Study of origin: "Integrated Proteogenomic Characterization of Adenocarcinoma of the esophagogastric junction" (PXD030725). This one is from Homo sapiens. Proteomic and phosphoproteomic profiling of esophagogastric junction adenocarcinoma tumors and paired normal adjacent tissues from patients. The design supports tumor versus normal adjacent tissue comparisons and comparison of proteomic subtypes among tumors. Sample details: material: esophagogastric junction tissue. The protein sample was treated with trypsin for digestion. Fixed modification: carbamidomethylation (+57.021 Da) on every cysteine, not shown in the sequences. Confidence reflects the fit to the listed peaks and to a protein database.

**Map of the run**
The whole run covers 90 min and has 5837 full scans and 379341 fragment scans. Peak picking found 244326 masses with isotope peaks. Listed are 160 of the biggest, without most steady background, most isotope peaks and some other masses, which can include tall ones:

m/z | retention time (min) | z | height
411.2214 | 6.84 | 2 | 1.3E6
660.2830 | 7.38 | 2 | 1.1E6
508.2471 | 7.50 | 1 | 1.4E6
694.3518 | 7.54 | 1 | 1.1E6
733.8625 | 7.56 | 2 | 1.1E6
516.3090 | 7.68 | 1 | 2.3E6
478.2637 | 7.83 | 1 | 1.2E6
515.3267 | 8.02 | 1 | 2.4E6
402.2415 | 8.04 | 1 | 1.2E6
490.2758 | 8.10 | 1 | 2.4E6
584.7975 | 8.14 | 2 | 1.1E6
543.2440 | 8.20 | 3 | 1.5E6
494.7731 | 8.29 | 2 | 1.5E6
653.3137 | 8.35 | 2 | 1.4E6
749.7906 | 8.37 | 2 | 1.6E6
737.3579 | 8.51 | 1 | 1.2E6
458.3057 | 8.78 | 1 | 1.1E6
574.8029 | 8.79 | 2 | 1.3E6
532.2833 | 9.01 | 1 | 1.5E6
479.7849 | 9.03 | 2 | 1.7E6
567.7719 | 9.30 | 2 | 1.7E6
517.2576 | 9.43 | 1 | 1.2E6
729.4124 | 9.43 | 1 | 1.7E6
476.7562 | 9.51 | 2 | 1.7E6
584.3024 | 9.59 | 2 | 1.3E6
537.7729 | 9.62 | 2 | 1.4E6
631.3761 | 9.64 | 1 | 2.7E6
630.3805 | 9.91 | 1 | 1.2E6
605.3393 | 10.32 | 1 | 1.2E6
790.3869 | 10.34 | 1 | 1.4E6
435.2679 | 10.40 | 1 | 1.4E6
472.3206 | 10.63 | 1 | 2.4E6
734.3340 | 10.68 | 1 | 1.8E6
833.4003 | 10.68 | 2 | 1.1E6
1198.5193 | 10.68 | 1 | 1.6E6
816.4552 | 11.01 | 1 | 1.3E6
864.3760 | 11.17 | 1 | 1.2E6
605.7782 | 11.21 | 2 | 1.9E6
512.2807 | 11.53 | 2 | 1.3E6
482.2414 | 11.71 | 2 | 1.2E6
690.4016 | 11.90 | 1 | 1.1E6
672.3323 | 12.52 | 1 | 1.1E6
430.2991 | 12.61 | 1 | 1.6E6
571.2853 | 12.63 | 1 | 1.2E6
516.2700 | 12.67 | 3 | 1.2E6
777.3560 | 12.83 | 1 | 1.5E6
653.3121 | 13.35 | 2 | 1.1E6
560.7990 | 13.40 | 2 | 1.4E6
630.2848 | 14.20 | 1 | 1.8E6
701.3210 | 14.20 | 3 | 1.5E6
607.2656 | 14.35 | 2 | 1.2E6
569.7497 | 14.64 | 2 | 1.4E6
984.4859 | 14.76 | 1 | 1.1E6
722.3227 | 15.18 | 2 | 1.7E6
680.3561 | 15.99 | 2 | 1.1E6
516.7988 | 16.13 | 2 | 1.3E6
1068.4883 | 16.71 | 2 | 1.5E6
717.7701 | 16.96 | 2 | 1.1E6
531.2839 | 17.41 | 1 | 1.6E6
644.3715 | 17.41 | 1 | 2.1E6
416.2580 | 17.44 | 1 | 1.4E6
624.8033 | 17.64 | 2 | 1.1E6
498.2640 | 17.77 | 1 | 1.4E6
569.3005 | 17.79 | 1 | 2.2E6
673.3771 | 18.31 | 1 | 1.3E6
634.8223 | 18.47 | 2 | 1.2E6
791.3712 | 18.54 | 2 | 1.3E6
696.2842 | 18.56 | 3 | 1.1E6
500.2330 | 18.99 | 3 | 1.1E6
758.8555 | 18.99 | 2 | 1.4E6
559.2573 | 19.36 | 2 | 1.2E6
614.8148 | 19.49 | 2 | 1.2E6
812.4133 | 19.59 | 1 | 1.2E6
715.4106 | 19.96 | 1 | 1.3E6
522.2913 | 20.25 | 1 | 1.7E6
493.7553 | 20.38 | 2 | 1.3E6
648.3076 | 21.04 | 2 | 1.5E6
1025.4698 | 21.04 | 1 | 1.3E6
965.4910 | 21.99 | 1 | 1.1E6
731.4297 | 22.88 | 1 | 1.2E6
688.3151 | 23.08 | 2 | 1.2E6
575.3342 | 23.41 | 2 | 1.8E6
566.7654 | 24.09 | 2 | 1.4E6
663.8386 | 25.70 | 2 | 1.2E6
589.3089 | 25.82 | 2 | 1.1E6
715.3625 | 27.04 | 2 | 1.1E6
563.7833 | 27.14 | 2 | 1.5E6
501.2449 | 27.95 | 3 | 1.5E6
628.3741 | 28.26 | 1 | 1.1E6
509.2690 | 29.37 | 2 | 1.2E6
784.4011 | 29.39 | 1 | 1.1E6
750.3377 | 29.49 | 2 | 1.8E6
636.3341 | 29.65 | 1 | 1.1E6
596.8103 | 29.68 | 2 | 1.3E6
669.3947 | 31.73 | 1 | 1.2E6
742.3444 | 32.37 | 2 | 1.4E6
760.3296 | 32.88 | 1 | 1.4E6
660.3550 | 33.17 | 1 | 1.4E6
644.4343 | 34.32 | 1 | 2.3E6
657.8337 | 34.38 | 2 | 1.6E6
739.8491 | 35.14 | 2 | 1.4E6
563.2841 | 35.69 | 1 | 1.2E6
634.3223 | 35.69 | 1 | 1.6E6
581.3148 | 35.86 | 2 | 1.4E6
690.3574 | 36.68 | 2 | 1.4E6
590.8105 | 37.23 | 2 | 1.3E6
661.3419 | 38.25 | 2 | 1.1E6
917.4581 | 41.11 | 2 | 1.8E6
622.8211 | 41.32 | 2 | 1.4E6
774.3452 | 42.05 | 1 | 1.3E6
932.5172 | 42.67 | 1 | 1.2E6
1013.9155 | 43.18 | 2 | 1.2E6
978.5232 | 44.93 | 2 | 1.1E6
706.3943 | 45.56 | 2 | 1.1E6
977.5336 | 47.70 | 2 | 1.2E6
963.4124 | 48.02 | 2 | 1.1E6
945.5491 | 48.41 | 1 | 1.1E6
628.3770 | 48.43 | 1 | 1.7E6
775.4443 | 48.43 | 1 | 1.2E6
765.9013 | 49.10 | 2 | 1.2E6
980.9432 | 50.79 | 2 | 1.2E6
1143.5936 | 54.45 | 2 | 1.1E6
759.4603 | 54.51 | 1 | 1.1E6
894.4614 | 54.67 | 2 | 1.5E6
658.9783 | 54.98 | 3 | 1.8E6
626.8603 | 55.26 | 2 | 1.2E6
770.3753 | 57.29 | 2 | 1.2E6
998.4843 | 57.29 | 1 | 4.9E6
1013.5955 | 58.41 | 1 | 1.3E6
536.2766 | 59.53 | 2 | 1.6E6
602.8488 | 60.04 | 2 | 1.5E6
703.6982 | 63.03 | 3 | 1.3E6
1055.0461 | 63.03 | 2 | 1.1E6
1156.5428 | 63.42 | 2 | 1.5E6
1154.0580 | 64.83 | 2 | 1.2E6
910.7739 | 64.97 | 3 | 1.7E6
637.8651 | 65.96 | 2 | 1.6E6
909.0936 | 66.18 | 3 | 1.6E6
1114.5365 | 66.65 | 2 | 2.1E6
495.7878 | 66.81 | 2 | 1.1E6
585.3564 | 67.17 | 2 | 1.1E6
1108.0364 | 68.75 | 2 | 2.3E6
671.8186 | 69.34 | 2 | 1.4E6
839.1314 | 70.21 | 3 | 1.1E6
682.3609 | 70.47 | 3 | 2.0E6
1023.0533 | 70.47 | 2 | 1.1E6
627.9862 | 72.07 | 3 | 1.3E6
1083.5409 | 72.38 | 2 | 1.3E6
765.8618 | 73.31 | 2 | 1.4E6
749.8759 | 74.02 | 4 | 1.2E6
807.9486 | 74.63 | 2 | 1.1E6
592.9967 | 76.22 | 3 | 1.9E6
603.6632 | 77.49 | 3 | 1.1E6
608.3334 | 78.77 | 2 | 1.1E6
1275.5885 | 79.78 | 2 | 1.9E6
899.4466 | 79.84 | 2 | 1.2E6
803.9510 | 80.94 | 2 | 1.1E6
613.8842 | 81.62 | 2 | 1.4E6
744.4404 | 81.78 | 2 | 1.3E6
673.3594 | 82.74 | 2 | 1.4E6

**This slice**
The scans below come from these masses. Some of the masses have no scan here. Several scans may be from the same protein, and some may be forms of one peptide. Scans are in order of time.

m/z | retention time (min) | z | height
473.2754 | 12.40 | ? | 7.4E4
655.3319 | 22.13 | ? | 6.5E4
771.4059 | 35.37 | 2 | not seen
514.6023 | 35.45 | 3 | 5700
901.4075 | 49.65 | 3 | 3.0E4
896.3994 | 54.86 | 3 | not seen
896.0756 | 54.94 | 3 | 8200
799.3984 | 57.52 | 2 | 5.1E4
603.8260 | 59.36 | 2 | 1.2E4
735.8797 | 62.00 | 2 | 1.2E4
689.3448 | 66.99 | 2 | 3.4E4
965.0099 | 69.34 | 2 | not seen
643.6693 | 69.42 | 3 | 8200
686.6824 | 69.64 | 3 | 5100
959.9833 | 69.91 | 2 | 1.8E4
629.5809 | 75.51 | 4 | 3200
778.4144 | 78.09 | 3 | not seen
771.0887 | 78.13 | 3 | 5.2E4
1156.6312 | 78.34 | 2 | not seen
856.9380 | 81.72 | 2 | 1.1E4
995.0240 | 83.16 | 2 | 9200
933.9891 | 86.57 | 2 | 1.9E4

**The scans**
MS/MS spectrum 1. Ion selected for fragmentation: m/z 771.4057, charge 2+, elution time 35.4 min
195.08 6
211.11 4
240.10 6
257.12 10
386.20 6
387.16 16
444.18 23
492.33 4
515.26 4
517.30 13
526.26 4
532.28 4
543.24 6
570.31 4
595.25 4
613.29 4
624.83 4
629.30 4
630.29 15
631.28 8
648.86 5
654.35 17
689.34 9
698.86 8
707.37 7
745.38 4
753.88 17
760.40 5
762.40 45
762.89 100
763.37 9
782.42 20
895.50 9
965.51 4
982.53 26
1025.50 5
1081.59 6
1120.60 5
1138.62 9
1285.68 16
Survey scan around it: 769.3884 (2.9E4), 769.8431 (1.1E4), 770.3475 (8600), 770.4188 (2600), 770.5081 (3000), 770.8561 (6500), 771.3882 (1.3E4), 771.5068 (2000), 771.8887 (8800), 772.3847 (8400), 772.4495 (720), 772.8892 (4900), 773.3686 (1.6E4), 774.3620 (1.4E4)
Ion assignments: 517.30 [y4] | 654.35 [y5 +H] | 782.42 [y6 +Q] | 895.50 [y7 +L] | 982.53 [y8 +S] | 1081.59 [y9 +V] | 1285.68 [y11 +FG] | 707.37 [y12++ +Q] | 257.12 [b2 +QQ] | 760.40 [b7] | 1025.50 [b9 +QH] | 1138.62 [b10 +L] | 386.20 [y3-H2O] | 965.51 [y8-NH3] | 698.86 [y12-NH3++] | 387.16 [b3-NH3] | 444.18 [b4-NH3] | 629.30 [b6-H2O] | 630.29 [b6-NH3] | 1120.60 [b10-H2O] | 624.83 [b11-H2O++] | 689.34 [b12-H2O++] | 762.40 [p-H2O++] | 762.89 [p-NH3++]
Top candidate: QQFGVSLQHLQEK
Estimated confidence: 0.99

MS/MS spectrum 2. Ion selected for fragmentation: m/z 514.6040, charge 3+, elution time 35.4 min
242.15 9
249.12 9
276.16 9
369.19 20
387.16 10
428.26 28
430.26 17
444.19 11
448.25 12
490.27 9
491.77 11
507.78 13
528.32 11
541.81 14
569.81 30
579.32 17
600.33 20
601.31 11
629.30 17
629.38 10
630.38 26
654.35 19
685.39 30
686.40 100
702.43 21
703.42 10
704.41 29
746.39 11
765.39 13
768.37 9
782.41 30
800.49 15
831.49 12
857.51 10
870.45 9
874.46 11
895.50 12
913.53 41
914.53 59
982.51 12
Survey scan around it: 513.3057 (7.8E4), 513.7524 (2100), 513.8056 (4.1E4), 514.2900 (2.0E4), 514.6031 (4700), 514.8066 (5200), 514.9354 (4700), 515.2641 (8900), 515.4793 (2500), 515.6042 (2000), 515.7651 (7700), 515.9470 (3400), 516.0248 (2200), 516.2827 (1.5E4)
The same neutral mass as scan 1, at another charge and at about the same time. Shared peaks include that scan's y5, y6 and y7.
Ion assignments: 654.35 [y5] | 782.41 [y6 +Q] | 895.50 [y7 +L] | 448.25 [y7++] | 491.77 [y8++ +S] | 569.81 [b10++] | 765.39 [y6-NH3] | 387.16 [b3-NH3] | 444.19 [b4-NH3] | 629.30 [b6-H2O] | 870.45 [b8-H2O]
Top candidate: QQFGVSLQHLQEK
Estimated confidence: 0.90

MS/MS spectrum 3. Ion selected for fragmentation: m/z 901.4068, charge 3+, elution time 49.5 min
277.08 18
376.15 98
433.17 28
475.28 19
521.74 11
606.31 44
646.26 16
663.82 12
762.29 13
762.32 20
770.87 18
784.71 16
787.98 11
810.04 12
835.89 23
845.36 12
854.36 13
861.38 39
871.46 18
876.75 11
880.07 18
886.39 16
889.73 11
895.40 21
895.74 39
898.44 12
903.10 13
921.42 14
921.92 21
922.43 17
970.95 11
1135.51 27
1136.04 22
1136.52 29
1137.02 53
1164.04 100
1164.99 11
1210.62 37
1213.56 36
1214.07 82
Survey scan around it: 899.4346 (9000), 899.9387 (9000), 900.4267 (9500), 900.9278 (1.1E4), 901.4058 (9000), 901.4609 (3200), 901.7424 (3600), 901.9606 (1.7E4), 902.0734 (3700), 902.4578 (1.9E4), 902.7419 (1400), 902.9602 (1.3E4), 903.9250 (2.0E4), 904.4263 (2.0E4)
Ion assignments: 871.46 [y8] | 1210.62 [y11 +PEL] | 770.87 [y14++ +QSD] | 921.42 [y17++ +GDE] | 970.95 [y18++ +V] | 1135.51 [y21++ +PTM] | 1164.04 [y22++ +G] | 1213.56 [y23++ +V] | 277.08 [b2 +M(ox)E] | 376.15 [b3 +V] | 433.17 [b4 +G] | 762.32 [b7 +PTM] | 861.38 [b8 +V] | 880.07 [p-CH4SO+++] | 895.40 [p-H2O+++] | 895.74 [p-NH3+++] | 921.92 [y17++ isotope] | 1214.07 [y23++ isotope]
Top candidate: M(ox)EVGPTMVGDEQSDPELMQHLGASK
Estimated confidence: 0.90

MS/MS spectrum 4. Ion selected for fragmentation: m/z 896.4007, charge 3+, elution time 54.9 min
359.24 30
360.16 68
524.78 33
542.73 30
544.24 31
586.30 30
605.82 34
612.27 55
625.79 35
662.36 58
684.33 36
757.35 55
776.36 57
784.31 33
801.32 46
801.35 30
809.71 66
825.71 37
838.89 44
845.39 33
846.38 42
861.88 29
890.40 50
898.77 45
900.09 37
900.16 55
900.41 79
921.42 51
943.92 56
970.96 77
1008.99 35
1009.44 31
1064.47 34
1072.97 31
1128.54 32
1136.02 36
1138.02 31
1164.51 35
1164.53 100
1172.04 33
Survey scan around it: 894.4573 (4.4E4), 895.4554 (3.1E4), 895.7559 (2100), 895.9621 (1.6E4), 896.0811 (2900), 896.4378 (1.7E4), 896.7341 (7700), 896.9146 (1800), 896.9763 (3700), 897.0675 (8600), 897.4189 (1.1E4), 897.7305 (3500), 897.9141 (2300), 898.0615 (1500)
Ion assignments: 605.82 [y11++] | 921.42 [y17++] | 970.96 [y18++ +V] | 776.36 [y22+++] | 360.16 [b3 +MEV] | 845.39 [b8] | 890.40 [p-NH3+++]
Top candidate: MEVGPTMVGDEQSDPELMQHLGASK via the M+1 peak
Estimated confidence: 0.35

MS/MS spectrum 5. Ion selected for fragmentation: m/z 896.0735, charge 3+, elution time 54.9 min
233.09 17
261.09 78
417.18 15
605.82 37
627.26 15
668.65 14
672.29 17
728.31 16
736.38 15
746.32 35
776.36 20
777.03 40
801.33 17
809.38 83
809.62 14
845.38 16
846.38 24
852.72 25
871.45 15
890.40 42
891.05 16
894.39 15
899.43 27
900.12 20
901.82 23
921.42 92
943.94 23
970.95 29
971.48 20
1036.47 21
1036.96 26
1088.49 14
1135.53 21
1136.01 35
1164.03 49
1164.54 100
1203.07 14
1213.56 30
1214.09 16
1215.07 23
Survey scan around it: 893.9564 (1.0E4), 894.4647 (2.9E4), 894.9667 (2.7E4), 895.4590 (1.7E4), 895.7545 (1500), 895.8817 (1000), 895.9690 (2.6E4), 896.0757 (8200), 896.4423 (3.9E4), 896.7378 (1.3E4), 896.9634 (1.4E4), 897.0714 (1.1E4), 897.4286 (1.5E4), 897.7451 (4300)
Compared with scan 3, the neutral mass is about 16.00 Da lighter. Shared peaks include that scan's y8, y17++, y18++, y21++, y22++ and y23++. Moved by the same mass: that scan's b4 to 417.18, b7 to 746.32, b8 to 845.38.
Ion assignments: 871.45 [y8] | 605.82 [y11++ +PEL] | 921.42 [y17++] | 970.95 [y18++ +V] | 1036.47 [y19++ +M] | 1135.53 [y21++ +PT] | 1164.03 [y22++ +G] | 776.36 [y22+++] | 1213.56 [y23++ +V] | 809.38 [y23+++] | 261.09 [b2 +ME] | 417.18 [b4 +VG] | 746.32 [b7 +PTM] | 845.38 [b8 +V] | 728.31 [b7-H2O] | 233.09 [a2] | 890.40 [p-NH3+++] | 1164.54 [y22++ isotope]
Top candidate: MEVGPTMVGDEQSDPELMQHLGASK
Estimated confidence: 0.90

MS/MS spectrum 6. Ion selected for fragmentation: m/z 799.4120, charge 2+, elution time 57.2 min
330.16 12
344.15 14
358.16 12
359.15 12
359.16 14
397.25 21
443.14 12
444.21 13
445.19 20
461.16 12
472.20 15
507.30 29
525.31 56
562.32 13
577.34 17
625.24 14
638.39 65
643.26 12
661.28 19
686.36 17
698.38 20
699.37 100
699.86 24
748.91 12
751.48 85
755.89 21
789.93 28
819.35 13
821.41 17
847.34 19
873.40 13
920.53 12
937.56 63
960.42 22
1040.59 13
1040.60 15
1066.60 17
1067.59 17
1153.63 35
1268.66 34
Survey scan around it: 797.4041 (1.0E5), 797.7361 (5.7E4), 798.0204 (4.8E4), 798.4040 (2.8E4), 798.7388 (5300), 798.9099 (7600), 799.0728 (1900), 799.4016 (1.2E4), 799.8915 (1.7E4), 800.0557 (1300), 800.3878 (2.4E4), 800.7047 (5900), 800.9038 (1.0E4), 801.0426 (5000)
Ion assignments: 397.25 [y3 +IHK] | 525.31 [y4 +Q] | 638.39 [y5 +I] | 751.48 [y6 +L] | 937.56 [y7 +W] | 1066.60 [y8 +E] | 1153.63 [y9 +S] | 1268.66 [y10 +D] | 755.89 [y12++ +LE] | 445.19 [b4] | 661.28 [b6 +SE] | 847.34 [b7 +W] | 960.42 [b8 +L] | 507.30 [y4-H2O] | 920.53 [y7-NH3] | 643.26 [b6-H2O] | 819.35 [a7] | 358.16 [int. LED]
Top candidate: SLEDSEWLIQIHK
Estimated confidence: 0.99

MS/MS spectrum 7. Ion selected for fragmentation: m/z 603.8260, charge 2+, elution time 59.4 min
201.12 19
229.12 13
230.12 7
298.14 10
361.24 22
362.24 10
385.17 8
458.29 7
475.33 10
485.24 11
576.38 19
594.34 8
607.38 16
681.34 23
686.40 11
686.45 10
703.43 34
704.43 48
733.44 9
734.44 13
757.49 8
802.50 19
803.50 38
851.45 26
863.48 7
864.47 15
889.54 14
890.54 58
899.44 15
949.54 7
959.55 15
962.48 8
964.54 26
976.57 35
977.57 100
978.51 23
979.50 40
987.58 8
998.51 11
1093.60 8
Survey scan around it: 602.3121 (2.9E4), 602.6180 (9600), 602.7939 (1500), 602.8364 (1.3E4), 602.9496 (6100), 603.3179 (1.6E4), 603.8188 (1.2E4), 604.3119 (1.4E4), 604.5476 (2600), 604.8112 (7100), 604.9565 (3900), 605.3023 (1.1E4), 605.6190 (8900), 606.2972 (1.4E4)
Ion assignments: 681.34 [y5] | 851.45 [y7 +GL] | 964.54 [y8 +L] | 1093.60 [y9 +E]
Top candidate: IELGLLYEEK
Estimated confidence: 0.70
Probable co-eluting peptide: DLSSVQTLLTK/2 at m/z 602.84, with 229.12 [b2] | 361.24 [y3] | 703.43 [y6] | 889.54 [y8] | 976.57 [y9]

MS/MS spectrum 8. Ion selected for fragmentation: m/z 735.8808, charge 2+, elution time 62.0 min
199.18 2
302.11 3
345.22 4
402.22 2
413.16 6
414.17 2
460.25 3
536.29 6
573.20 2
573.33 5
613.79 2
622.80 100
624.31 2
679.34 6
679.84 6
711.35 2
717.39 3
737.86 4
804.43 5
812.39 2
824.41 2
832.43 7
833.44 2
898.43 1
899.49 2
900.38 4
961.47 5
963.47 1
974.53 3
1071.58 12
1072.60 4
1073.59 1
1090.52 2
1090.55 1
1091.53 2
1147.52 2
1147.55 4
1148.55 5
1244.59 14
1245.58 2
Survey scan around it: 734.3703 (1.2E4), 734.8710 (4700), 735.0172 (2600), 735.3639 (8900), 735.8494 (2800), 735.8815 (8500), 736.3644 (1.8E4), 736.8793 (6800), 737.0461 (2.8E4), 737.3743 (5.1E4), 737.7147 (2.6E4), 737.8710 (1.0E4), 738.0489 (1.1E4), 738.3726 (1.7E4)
Ion assignments: 345.22 [y3 +GLR] | 460.25 [y4 +D] | 573.33 [y5 +L] | 832.43 [y7 +CV] | 961.47 [y8 +E] | 1090.52 [y9 +E] | 1244.59 [y11 +PG] | 622.80 [y11++] | 679.34 [y12++ +L] | 898.43 [b8] | 613.79 [y11-H2O++] | 199.18 [a2] | 679.84 [y12++ isotope] | 1091.53 [y9 isotope]
Top candidate: LLPGEECVLDGLR
Estimated confidence: 0.99

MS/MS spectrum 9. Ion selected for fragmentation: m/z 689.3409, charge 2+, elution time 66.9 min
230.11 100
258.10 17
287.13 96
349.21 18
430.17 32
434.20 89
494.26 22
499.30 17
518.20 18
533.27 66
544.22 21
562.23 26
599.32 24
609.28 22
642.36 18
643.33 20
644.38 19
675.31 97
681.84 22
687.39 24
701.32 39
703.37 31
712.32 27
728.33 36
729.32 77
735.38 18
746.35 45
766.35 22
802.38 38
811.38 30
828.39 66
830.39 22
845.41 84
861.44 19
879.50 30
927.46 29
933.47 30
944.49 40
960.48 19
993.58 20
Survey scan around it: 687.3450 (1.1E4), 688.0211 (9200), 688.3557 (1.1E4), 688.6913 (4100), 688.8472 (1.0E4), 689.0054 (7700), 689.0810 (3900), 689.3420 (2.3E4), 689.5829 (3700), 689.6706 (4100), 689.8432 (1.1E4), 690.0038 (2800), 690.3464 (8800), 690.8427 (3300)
Ion assignments: 230.11 [y2 +PN] | 287.13 [y3 +G] | 434.20 [y4 +F] | 533.27 [y5 +V] | 703.37 [y7 +AV] | 562.23 [b5] | 675.31 [b6 +L] | 746.35 [b7 +A] | 845.41 [b8 +V] | 944.49 [b9 +V] | 430.17 [b4-H2O] | 544.22 [b5-H2O] | 728.33 [b7-H2O] | 729.32 [b7-NH3] | 828.39 [b8-NH3] | 927.46 [b9-NH3]
Top candidate: MTNTNLAVVFGPN
Estimated confidence: 0.99

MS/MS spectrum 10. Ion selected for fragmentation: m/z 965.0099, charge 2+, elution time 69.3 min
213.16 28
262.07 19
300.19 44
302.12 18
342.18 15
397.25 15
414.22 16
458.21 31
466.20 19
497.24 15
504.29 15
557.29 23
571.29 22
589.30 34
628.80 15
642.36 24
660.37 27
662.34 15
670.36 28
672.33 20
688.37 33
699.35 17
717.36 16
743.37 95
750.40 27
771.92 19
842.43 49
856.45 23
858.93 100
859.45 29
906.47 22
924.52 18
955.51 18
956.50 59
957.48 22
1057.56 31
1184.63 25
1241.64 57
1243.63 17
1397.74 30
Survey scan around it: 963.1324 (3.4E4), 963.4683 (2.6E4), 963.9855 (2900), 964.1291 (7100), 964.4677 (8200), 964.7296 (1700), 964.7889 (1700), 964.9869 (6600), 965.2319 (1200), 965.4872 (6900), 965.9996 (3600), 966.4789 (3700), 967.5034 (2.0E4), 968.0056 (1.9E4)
Ion assignments: 397.25 [y3 +LHK] | 557.29 [y4 +C] | 743.37 [y5 +W] | 842.43 [y6 +V] | 955.51 [y7 +L] | 1184.63 [y9 +QT] | 1241.64 [y10 +G] | 1397.74 [y12 +GV] | 858.93 [y15++ +SMT] | 213.16 [b2 +VL] | 300.19 [b3 +S] | 589.30 [b6 +MTG] | 688.37 [b7 +V] | 662.34 [y11-NH3++] | 906.47 [y16-H2O++] | 571.29 [b6-H2O] | 670.36 [b7-H2O] | 957.48 [b10-NH3] | 660.37 [a7] | 956.50 [p-NH3++] | 342.18 [int. GVGQ]
Top candidate: VLSMTGVGQTLVWCLHK
Estimated confidence: 0.99

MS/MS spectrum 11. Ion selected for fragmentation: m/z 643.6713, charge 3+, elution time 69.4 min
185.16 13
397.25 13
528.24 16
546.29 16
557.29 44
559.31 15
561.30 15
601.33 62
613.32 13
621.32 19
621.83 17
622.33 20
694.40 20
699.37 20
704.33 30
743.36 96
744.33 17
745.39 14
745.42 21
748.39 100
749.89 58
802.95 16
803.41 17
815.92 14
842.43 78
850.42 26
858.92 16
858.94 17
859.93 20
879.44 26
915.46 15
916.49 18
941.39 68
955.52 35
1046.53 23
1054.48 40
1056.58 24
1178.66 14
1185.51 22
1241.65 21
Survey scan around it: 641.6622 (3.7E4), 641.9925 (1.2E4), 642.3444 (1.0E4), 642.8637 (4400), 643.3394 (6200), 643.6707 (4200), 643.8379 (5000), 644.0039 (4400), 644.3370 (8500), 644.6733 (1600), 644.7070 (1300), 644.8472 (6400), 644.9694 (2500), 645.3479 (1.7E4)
Same neutral mass as scan 10, in a different charge state and at about the same time. Recurring here: that scan's y3, y4, y5, y6, y7, y10 and y15++.
Ion assignments: 397.25 [y3 +LHK] | 557.29 [y4 +C] | 743.36 [y5 +W] | 842.43 [y6 +V] | 955.52 [y7 +L] | 1056.58 [y8 +T] | 1241.65 [y10 +GQ] | 621.32 [y10++] | 699.37 [y12++ +GV] | 749.89 [y13++ +T] | 858.94 [y15++ +SM] | 915.46 [y16++ +L] | 745.39 [b8] | 850.42 [y15-NH3++]
Top candidate: VLSMTGVGQTLVWCLHK
Estimated confidence: 0.99

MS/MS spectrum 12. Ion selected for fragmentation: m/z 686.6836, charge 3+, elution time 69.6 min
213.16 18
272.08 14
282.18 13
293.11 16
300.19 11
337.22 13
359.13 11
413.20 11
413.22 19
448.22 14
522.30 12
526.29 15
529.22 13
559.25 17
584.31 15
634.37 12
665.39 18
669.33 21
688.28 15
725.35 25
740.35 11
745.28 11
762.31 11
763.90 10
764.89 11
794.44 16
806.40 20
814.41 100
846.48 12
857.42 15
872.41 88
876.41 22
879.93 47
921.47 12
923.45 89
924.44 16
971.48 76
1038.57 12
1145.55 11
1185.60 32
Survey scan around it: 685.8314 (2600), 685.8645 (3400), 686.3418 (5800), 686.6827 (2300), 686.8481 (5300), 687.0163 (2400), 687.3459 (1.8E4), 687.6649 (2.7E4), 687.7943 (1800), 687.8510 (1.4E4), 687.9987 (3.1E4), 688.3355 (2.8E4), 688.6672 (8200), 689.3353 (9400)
Against scan 10, this peptide measures about 129.02 Da heavier. Shared peaks include that scan's b2 and b3. Shifted by that mass, divided by the ion's charge: that scan's y5 to 872.41 (y6 here), y6 to 971.48 (y7 here), y15++ to 923.45 (y16++ here).
Ion assignments: 413.22 [y3 +HKE] | 526.29 [y4 +L] | 872.41 [y6 +WC] | 971.48 [y7 +V] | 1185.60 [y9 +TL] | 763.90 [y13++] | 814.41 [y14++ +T] | 879.93 [y15++ +M] | 923.45 [y16++ +S] | 213.16 [b2 +VL] | 300.19 [b3 +S] | 584.31 [y9-H2O++]
Top candidate: VLSMTGVGQTLVWCLHKE
Estimated confidence: 0.99

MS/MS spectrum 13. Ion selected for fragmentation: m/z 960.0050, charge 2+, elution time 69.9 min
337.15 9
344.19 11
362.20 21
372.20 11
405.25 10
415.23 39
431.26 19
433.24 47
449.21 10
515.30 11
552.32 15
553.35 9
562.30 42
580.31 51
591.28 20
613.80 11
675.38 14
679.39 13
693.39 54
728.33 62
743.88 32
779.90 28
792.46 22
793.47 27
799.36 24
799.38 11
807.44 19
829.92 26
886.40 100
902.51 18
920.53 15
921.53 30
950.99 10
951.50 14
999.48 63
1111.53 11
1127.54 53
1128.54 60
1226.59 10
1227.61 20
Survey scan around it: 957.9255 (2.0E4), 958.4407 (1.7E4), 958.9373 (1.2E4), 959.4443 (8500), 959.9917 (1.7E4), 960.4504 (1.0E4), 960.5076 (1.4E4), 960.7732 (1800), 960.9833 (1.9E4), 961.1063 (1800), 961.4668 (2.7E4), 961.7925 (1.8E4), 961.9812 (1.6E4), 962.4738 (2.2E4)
Ion assignments: 591.28 [y5] | 728.33 [y6 +H] | 799.38 [y7 +A] | 886.40 [y8 +S] | 999.48 [y9 +I] | 1127.54 [y10 +Q] | 1226.59 [y11 +V] | 613.80 [y11++] | 743.88 [y13++ +FL] | 433.24 [b4] | 580.31 [b5 +F] | 693.39 [b6 +L] | 792.46 [b7 +V] | 920.53 [b8 +Q] | 829.92 [b15++] | 344.19 [b3-H2O] | 415.23 [b4-H2O] | 562.30 [b5-H2O] | 675.38 [b6-H2O] | 902.51 [b8-H2O] | 405.25 [a4] | 950.99 [p-H2O++] | 951.50 [p-NH3++] | 431.26 [int. AFLV] | 1128.54 [y10 isotope]
Top candidate: FLTAFLVQISAHSDQNK
Estimated confidence: 0.99

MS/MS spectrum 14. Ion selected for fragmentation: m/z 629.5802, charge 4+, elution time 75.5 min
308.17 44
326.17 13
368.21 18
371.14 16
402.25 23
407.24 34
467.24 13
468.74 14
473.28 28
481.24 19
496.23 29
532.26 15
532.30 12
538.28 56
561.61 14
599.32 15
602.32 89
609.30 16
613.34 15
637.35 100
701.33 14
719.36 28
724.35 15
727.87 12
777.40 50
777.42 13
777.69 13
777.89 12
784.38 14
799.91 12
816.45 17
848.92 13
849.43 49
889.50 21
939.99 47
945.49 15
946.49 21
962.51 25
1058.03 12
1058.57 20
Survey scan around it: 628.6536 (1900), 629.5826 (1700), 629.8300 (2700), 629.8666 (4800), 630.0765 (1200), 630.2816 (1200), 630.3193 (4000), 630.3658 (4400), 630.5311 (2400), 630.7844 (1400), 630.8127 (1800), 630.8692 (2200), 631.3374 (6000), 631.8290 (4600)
Ion assignments: 402.25 [y3 +VQR] | 473.28 [y4 +A] | 602.32 [y5 +E] | 816.45 [y7 +TL] | 945.49 [y8 +E] | 1058.57 [y9 +I] | 727.87 [y12++ +QMH] | 777.40 [y13++ +V] | 939.99 [y16++ +PDI] | 308.17 [b3 +GLH] | 407.24 [b4 +V] | 538.28 [b5 +M] | 637.35 [b6 +V] | 849.43 [b8 +PD] | 962.51 [b9 +I] | 719.36 [y12-NH3++] | 326.17 [int. PDI] | 481.24 [int. HIET] | 496.23 [int. VQMH]
Top candidate: GLHVMVPDIVQMHIETLEAVQR
Estimated confidence: 0.99

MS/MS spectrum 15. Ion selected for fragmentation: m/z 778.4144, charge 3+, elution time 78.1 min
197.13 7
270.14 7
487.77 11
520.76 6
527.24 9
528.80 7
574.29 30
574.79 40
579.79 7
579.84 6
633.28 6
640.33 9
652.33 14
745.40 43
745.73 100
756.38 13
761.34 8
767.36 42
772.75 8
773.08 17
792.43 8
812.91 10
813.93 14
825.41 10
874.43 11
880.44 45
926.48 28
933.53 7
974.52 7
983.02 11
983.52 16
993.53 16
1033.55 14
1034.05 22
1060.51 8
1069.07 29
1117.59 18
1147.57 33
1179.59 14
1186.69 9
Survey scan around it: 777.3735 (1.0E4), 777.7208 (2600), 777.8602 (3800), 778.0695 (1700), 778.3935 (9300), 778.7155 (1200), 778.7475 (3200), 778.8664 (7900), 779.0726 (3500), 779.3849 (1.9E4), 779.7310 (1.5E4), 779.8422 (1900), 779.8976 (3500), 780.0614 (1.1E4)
Ion assignments: no assignments
Top candidate: unidentified

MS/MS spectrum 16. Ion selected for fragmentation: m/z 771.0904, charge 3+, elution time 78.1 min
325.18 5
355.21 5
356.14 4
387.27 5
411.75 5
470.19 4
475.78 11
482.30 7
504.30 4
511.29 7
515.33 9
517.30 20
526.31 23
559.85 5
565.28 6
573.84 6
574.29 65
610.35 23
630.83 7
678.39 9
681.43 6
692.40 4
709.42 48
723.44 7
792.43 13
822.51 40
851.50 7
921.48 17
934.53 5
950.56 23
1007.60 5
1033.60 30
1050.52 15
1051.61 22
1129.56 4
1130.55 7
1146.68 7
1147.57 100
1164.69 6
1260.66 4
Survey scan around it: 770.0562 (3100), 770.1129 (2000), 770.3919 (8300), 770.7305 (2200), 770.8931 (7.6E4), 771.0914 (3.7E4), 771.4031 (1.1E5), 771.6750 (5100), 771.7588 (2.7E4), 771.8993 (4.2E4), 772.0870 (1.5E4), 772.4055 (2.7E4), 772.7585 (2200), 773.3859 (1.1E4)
Ion assignments: 387.27 [y3 +VLR] | 515.33 [y4 +Q] | 678.39 [y5 +Y] | 792.43 [y6 +N] | 921.48 [y7 +E] | 1050.52 [y8 +E] | 1147.57 [y9 +P] | 574.29 [y9++] | 1260.66 [y10 +L] | 630.83 [y10++] | 482.30 [b5] | 610.35 [b6 +Q] | 709.42 [b7 +V] | 822.51 [b8 +L] | 950.56 [b9 +Q] | 1051.61 [b10 +T] | 1164.69 [b11 +L] | 1129.56 [y9-H2O] | 1130.55 [y9-NH3] | 565.28 [y9-H2O++] | 1033.60 [b10-H2O] | 1146.68 [b11-H2O] | 681.43 [a7] | 356.14 [int. PEE] | 470.19 [int. PEEN] | 511.29 [int. PATLQ]
Top candidate: VPATLQVLQTLPEENYQVLR
Estimated confidence: 0.98

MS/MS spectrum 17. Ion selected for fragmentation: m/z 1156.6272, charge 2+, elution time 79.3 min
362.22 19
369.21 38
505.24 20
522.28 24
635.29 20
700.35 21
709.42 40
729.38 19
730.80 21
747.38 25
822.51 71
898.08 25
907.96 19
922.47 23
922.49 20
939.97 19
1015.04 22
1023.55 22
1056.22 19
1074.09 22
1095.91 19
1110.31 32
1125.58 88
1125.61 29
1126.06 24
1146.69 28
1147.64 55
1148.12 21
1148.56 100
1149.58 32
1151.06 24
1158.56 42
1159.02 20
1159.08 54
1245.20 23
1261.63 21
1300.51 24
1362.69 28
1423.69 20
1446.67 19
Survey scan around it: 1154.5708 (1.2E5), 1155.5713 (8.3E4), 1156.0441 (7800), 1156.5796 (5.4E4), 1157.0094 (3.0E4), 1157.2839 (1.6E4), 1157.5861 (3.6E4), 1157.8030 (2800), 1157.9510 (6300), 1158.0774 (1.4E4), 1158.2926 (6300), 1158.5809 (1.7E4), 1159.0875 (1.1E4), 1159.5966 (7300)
Compared with scan 16, the neutral mass is about 0.99 Da heavier. Shared peaks include scan 16's b7 and b8. Shifted by that mass: that scan's y7 to 922.47, y9 to 1148.56, y10 to 1261.63.
Ion assignments: 922.47 [y7] | 1148.56 [y9 +PE] | 1261.63 [y10 +L] | 1362.69 [y11 +T] | 369.21 [b4] | 709.42 [b7 +LQV] | 822.51 [b8 +L] | 1146.69 [b11-H2O] | 1147.64 [p-H2O++] | 1148.12 [p-NH3++]
Top candidate: VPATLQVLQTLPEEN(deam)YQVLR
Estimated confidence: 0.60
Other contenders: VPATLQVLQTLPEENYQ(deam)VLR, probability 0.20
Localization is not certain.

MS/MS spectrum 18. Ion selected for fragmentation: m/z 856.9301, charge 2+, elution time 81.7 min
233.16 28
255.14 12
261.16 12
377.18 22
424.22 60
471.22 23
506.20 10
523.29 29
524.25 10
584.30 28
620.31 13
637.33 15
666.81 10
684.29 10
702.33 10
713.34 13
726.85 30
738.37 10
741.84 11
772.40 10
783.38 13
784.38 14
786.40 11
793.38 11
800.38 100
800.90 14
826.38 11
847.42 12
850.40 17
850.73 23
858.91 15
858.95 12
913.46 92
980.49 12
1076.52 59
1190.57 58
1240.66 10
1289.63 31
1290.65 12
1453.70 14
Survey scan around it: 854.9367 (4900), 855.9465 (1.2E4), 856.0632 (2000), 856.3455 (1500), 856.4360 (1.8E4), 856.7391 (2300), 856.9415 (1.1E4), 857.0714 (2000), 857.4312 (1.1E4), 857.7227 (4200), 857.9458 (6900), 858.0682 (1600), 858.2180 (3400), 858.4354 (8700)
Ion assignments: 255.14 [y2 +HV] | 471.22 [y4 +SE] | 584.30 [y5 +L] | 713.34 [y6 +E] | 913.46 [y8 +LS] | 1076.52 [y9 +Y] | 1190.57 [y10 +N] | 1289.63 [y11 +V] | 726.85 [y12++ +Y] | 261.16 [b2 +IF] | 424.22 [b3 +Y] | 523.29 [b4 +V] | 637.33 [b5 +N] | 800.38 [b6 +Y] | 620.31 [b5-NH3] | 783.38 [b6-NH3] | 233.16 [a2] | 377.18 [int. YVN] | 524.25 [int. FYVN]
Top candidate: IFYVNYLSELSEHV
Estimated confidence: 0.99

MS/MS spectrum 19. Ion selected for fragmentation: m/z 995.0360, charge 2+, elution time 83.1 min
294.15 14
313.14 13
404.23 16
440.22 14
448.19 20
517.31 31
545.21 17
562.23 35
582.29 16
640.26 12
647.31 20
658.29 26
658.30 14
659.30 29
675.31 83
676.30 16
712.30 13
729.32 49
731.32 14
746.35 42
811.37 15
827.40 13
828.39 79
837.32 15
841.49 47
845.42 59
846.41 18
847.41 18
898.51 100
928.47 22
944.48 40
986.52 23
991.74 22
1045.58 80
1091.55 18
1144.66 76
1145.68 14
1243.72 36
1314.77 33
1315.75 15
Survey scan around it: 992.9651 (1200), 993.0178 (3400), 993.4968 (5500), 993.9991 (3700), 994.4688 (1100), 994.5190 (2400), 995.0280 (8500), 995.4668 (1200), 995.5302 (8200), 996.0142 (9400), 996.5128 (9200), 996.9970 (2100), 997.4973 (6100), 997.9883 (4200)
Compared with scan 9, this peptide measures about 611.39 Da heavier. Recurring here: that scan's b5, b6, b7, b8 and b9. Moved by the same mass: scan 9's y2 to 841.49 (y7 here), y3 to 898.51 (y8 here), y4 to 1045.58 (y9 here), y5 to 1144.66 (y10 here), y7 to 1314.77 (y12 here).
Ion assignments: 404.23 [y3 +WAK] | 517.31 [y4 +L] | 841.49 [y7 +PNL] | 898.51 [y8 +G] | 1045.58 [y9 +F] | 1144.66 [y10 +V] | 1243.72 [y11 +V] | 1314.77 [y12 +A] | 448.19 [b4] | 562.23 [b5 +N] | 675.31 [b6 +L] | 746.35 [b7 +A] | 845.42 [b8 +V] | 944.48 [b9 +V] | 1091.55 [b10 +F] | 545.21 [b5-NH3] | 658.29 [b6-NH3] | 729.32 [b7-NH3] | 827.40 [b8-H2O] | 828.39 [b8-NH3] | 986.52 [p-NH3++]
Top candidate: MTNTNLAVVFGPNLLWAK
Estimated confidence: 0.99

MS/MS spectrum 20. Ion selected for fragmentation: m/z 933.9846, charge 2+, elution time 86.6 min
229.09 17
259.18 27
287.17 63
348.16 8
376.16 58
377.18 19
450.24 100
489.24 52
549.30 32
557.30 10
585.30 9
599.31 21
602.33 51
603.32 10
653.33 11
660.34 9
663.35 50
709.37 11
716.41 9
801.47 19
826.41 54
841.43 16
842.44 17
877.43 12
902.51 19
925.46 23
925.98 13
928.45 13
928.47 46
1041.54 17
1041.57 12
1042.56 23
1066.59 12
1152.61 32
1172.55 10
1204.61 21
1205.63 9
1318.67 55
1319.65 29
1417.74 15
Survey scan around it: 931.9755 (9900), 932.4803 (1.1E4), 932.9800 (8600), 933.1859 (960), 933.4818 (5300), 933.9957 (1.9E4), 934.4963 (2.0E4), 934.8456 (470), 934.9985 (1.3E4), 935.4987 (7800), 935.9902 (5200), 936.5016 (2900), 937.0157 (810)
Ion assignments: 599.31 [y5] | 841.43 [y7 +EL] | 928.47 [y8 +S] | 1041.57 [y9 +L] | 1204.61 [y10 +Y] | 1318.67 [y11 +N] | 1417.74 [y12 +V] | 709.37 [y12++] | 287.17 [b2 +(+26)-IF] | 450.24 [b3 +Y] | 549.30 [b4 +V] | 663.35 [b5 +N] | 826.41 [b6 +Y] | 259.18 [a2] | 925.46 [p-NH3++] | 377.18 [int. YVN] | 842.44 [y7 isotope]
Top candidate: (+26)-IFYVNYLSELSEHVK
Estimated confidence: 0.85

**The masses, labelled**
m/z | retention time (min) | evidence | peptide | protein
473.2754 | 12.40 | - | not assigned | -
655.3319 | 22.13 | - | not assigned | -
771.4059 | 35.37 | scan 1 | QQFGVSLQHLQEK | ARHGAP1
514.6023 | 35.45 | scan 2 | QQFGVSLQHLQEK | ARHGAP1
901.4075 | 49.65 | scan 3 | M(ox)EVGPTMVGDEQSDPELMQHLGASK | GCHFR
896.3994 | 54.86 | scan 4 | MEVGPTMVGDEQSDPELMQHLGASK via the M+1 peak (only a guess) | GCHFR, if the peptide is right
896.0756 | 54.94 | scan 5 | MEVGPTMVGDEQSDPELMQHLGASK | GCHFR
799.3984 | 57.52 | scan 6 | SLEDSEWLIQIHK | SBF1
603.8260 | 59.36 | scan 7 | IELGLLYEEK (uncertain) | SBF1, if the peptide is right
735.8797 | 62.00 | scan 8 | LLPGEECVLDGLR | SBF1
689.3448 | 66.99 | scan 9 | MTNTNLAVVFGPN | ARHGAP1
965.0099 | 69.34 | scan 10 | VLSMTGVGQTLVWCLHK | GCHFR
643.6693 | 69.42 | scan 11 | VLSMTGVGQTLVWCLHK | GCHFR
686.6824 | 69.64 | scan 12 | VLSMTGVGQTLVWCLHKE | GCHFR
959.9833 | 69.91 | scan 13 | FLTAFLVQISAHSDQNK | ARHGAP1
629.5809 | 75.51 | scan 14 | GLHVMVPDIVQMHIETLEAVQR | SBF1
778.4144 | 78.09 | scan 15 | not assigned | -
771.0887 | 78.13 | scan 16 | VPATLQVLQTLPEENYQVLR | ARHGAP1
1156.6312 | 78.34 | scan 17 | VPATLQVLQTLPEEN(deam)YQVLR (uncertain) | ARHGAP1, if the peptide is right
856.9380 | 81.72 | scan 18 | IFYVNYLSELSEHV | ARHGAP1
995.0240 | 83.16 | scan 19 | MTNTNLAVVFGPNLLWAK | ARHGAP1
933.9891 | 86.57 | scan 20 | (+26)-IFYVNYLSELSEHVK | ARHGAP1

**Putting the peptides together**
- Scans 1, 2, 9, 13, 16, 18, 19 and 20: 7 peptides of Rho GTPase-activating protein 1 (ARHGAP1, Q07960). These scans cover residues 186-200, 240-252 and 350-404 of its 439 residues. Scan 17 may belong here too.
- Scans 3, 5, 10, 11 and 12: 3 peptides of GTP cyclohydrolase 1 feedback regulatory protein (GCHFR, P30047). These scans cover residues 12-36 and 67-84 of its 84 residues. Scan 4 may belong here too.
- Scans 6, 8 and 14: 3 peptides of Myotubularin-related protein 5 (SBF1, O95248). These scans cover residues 851-872, 890-902 and 1388-1400 of its 1868 residues. Scan 7 may belong here too.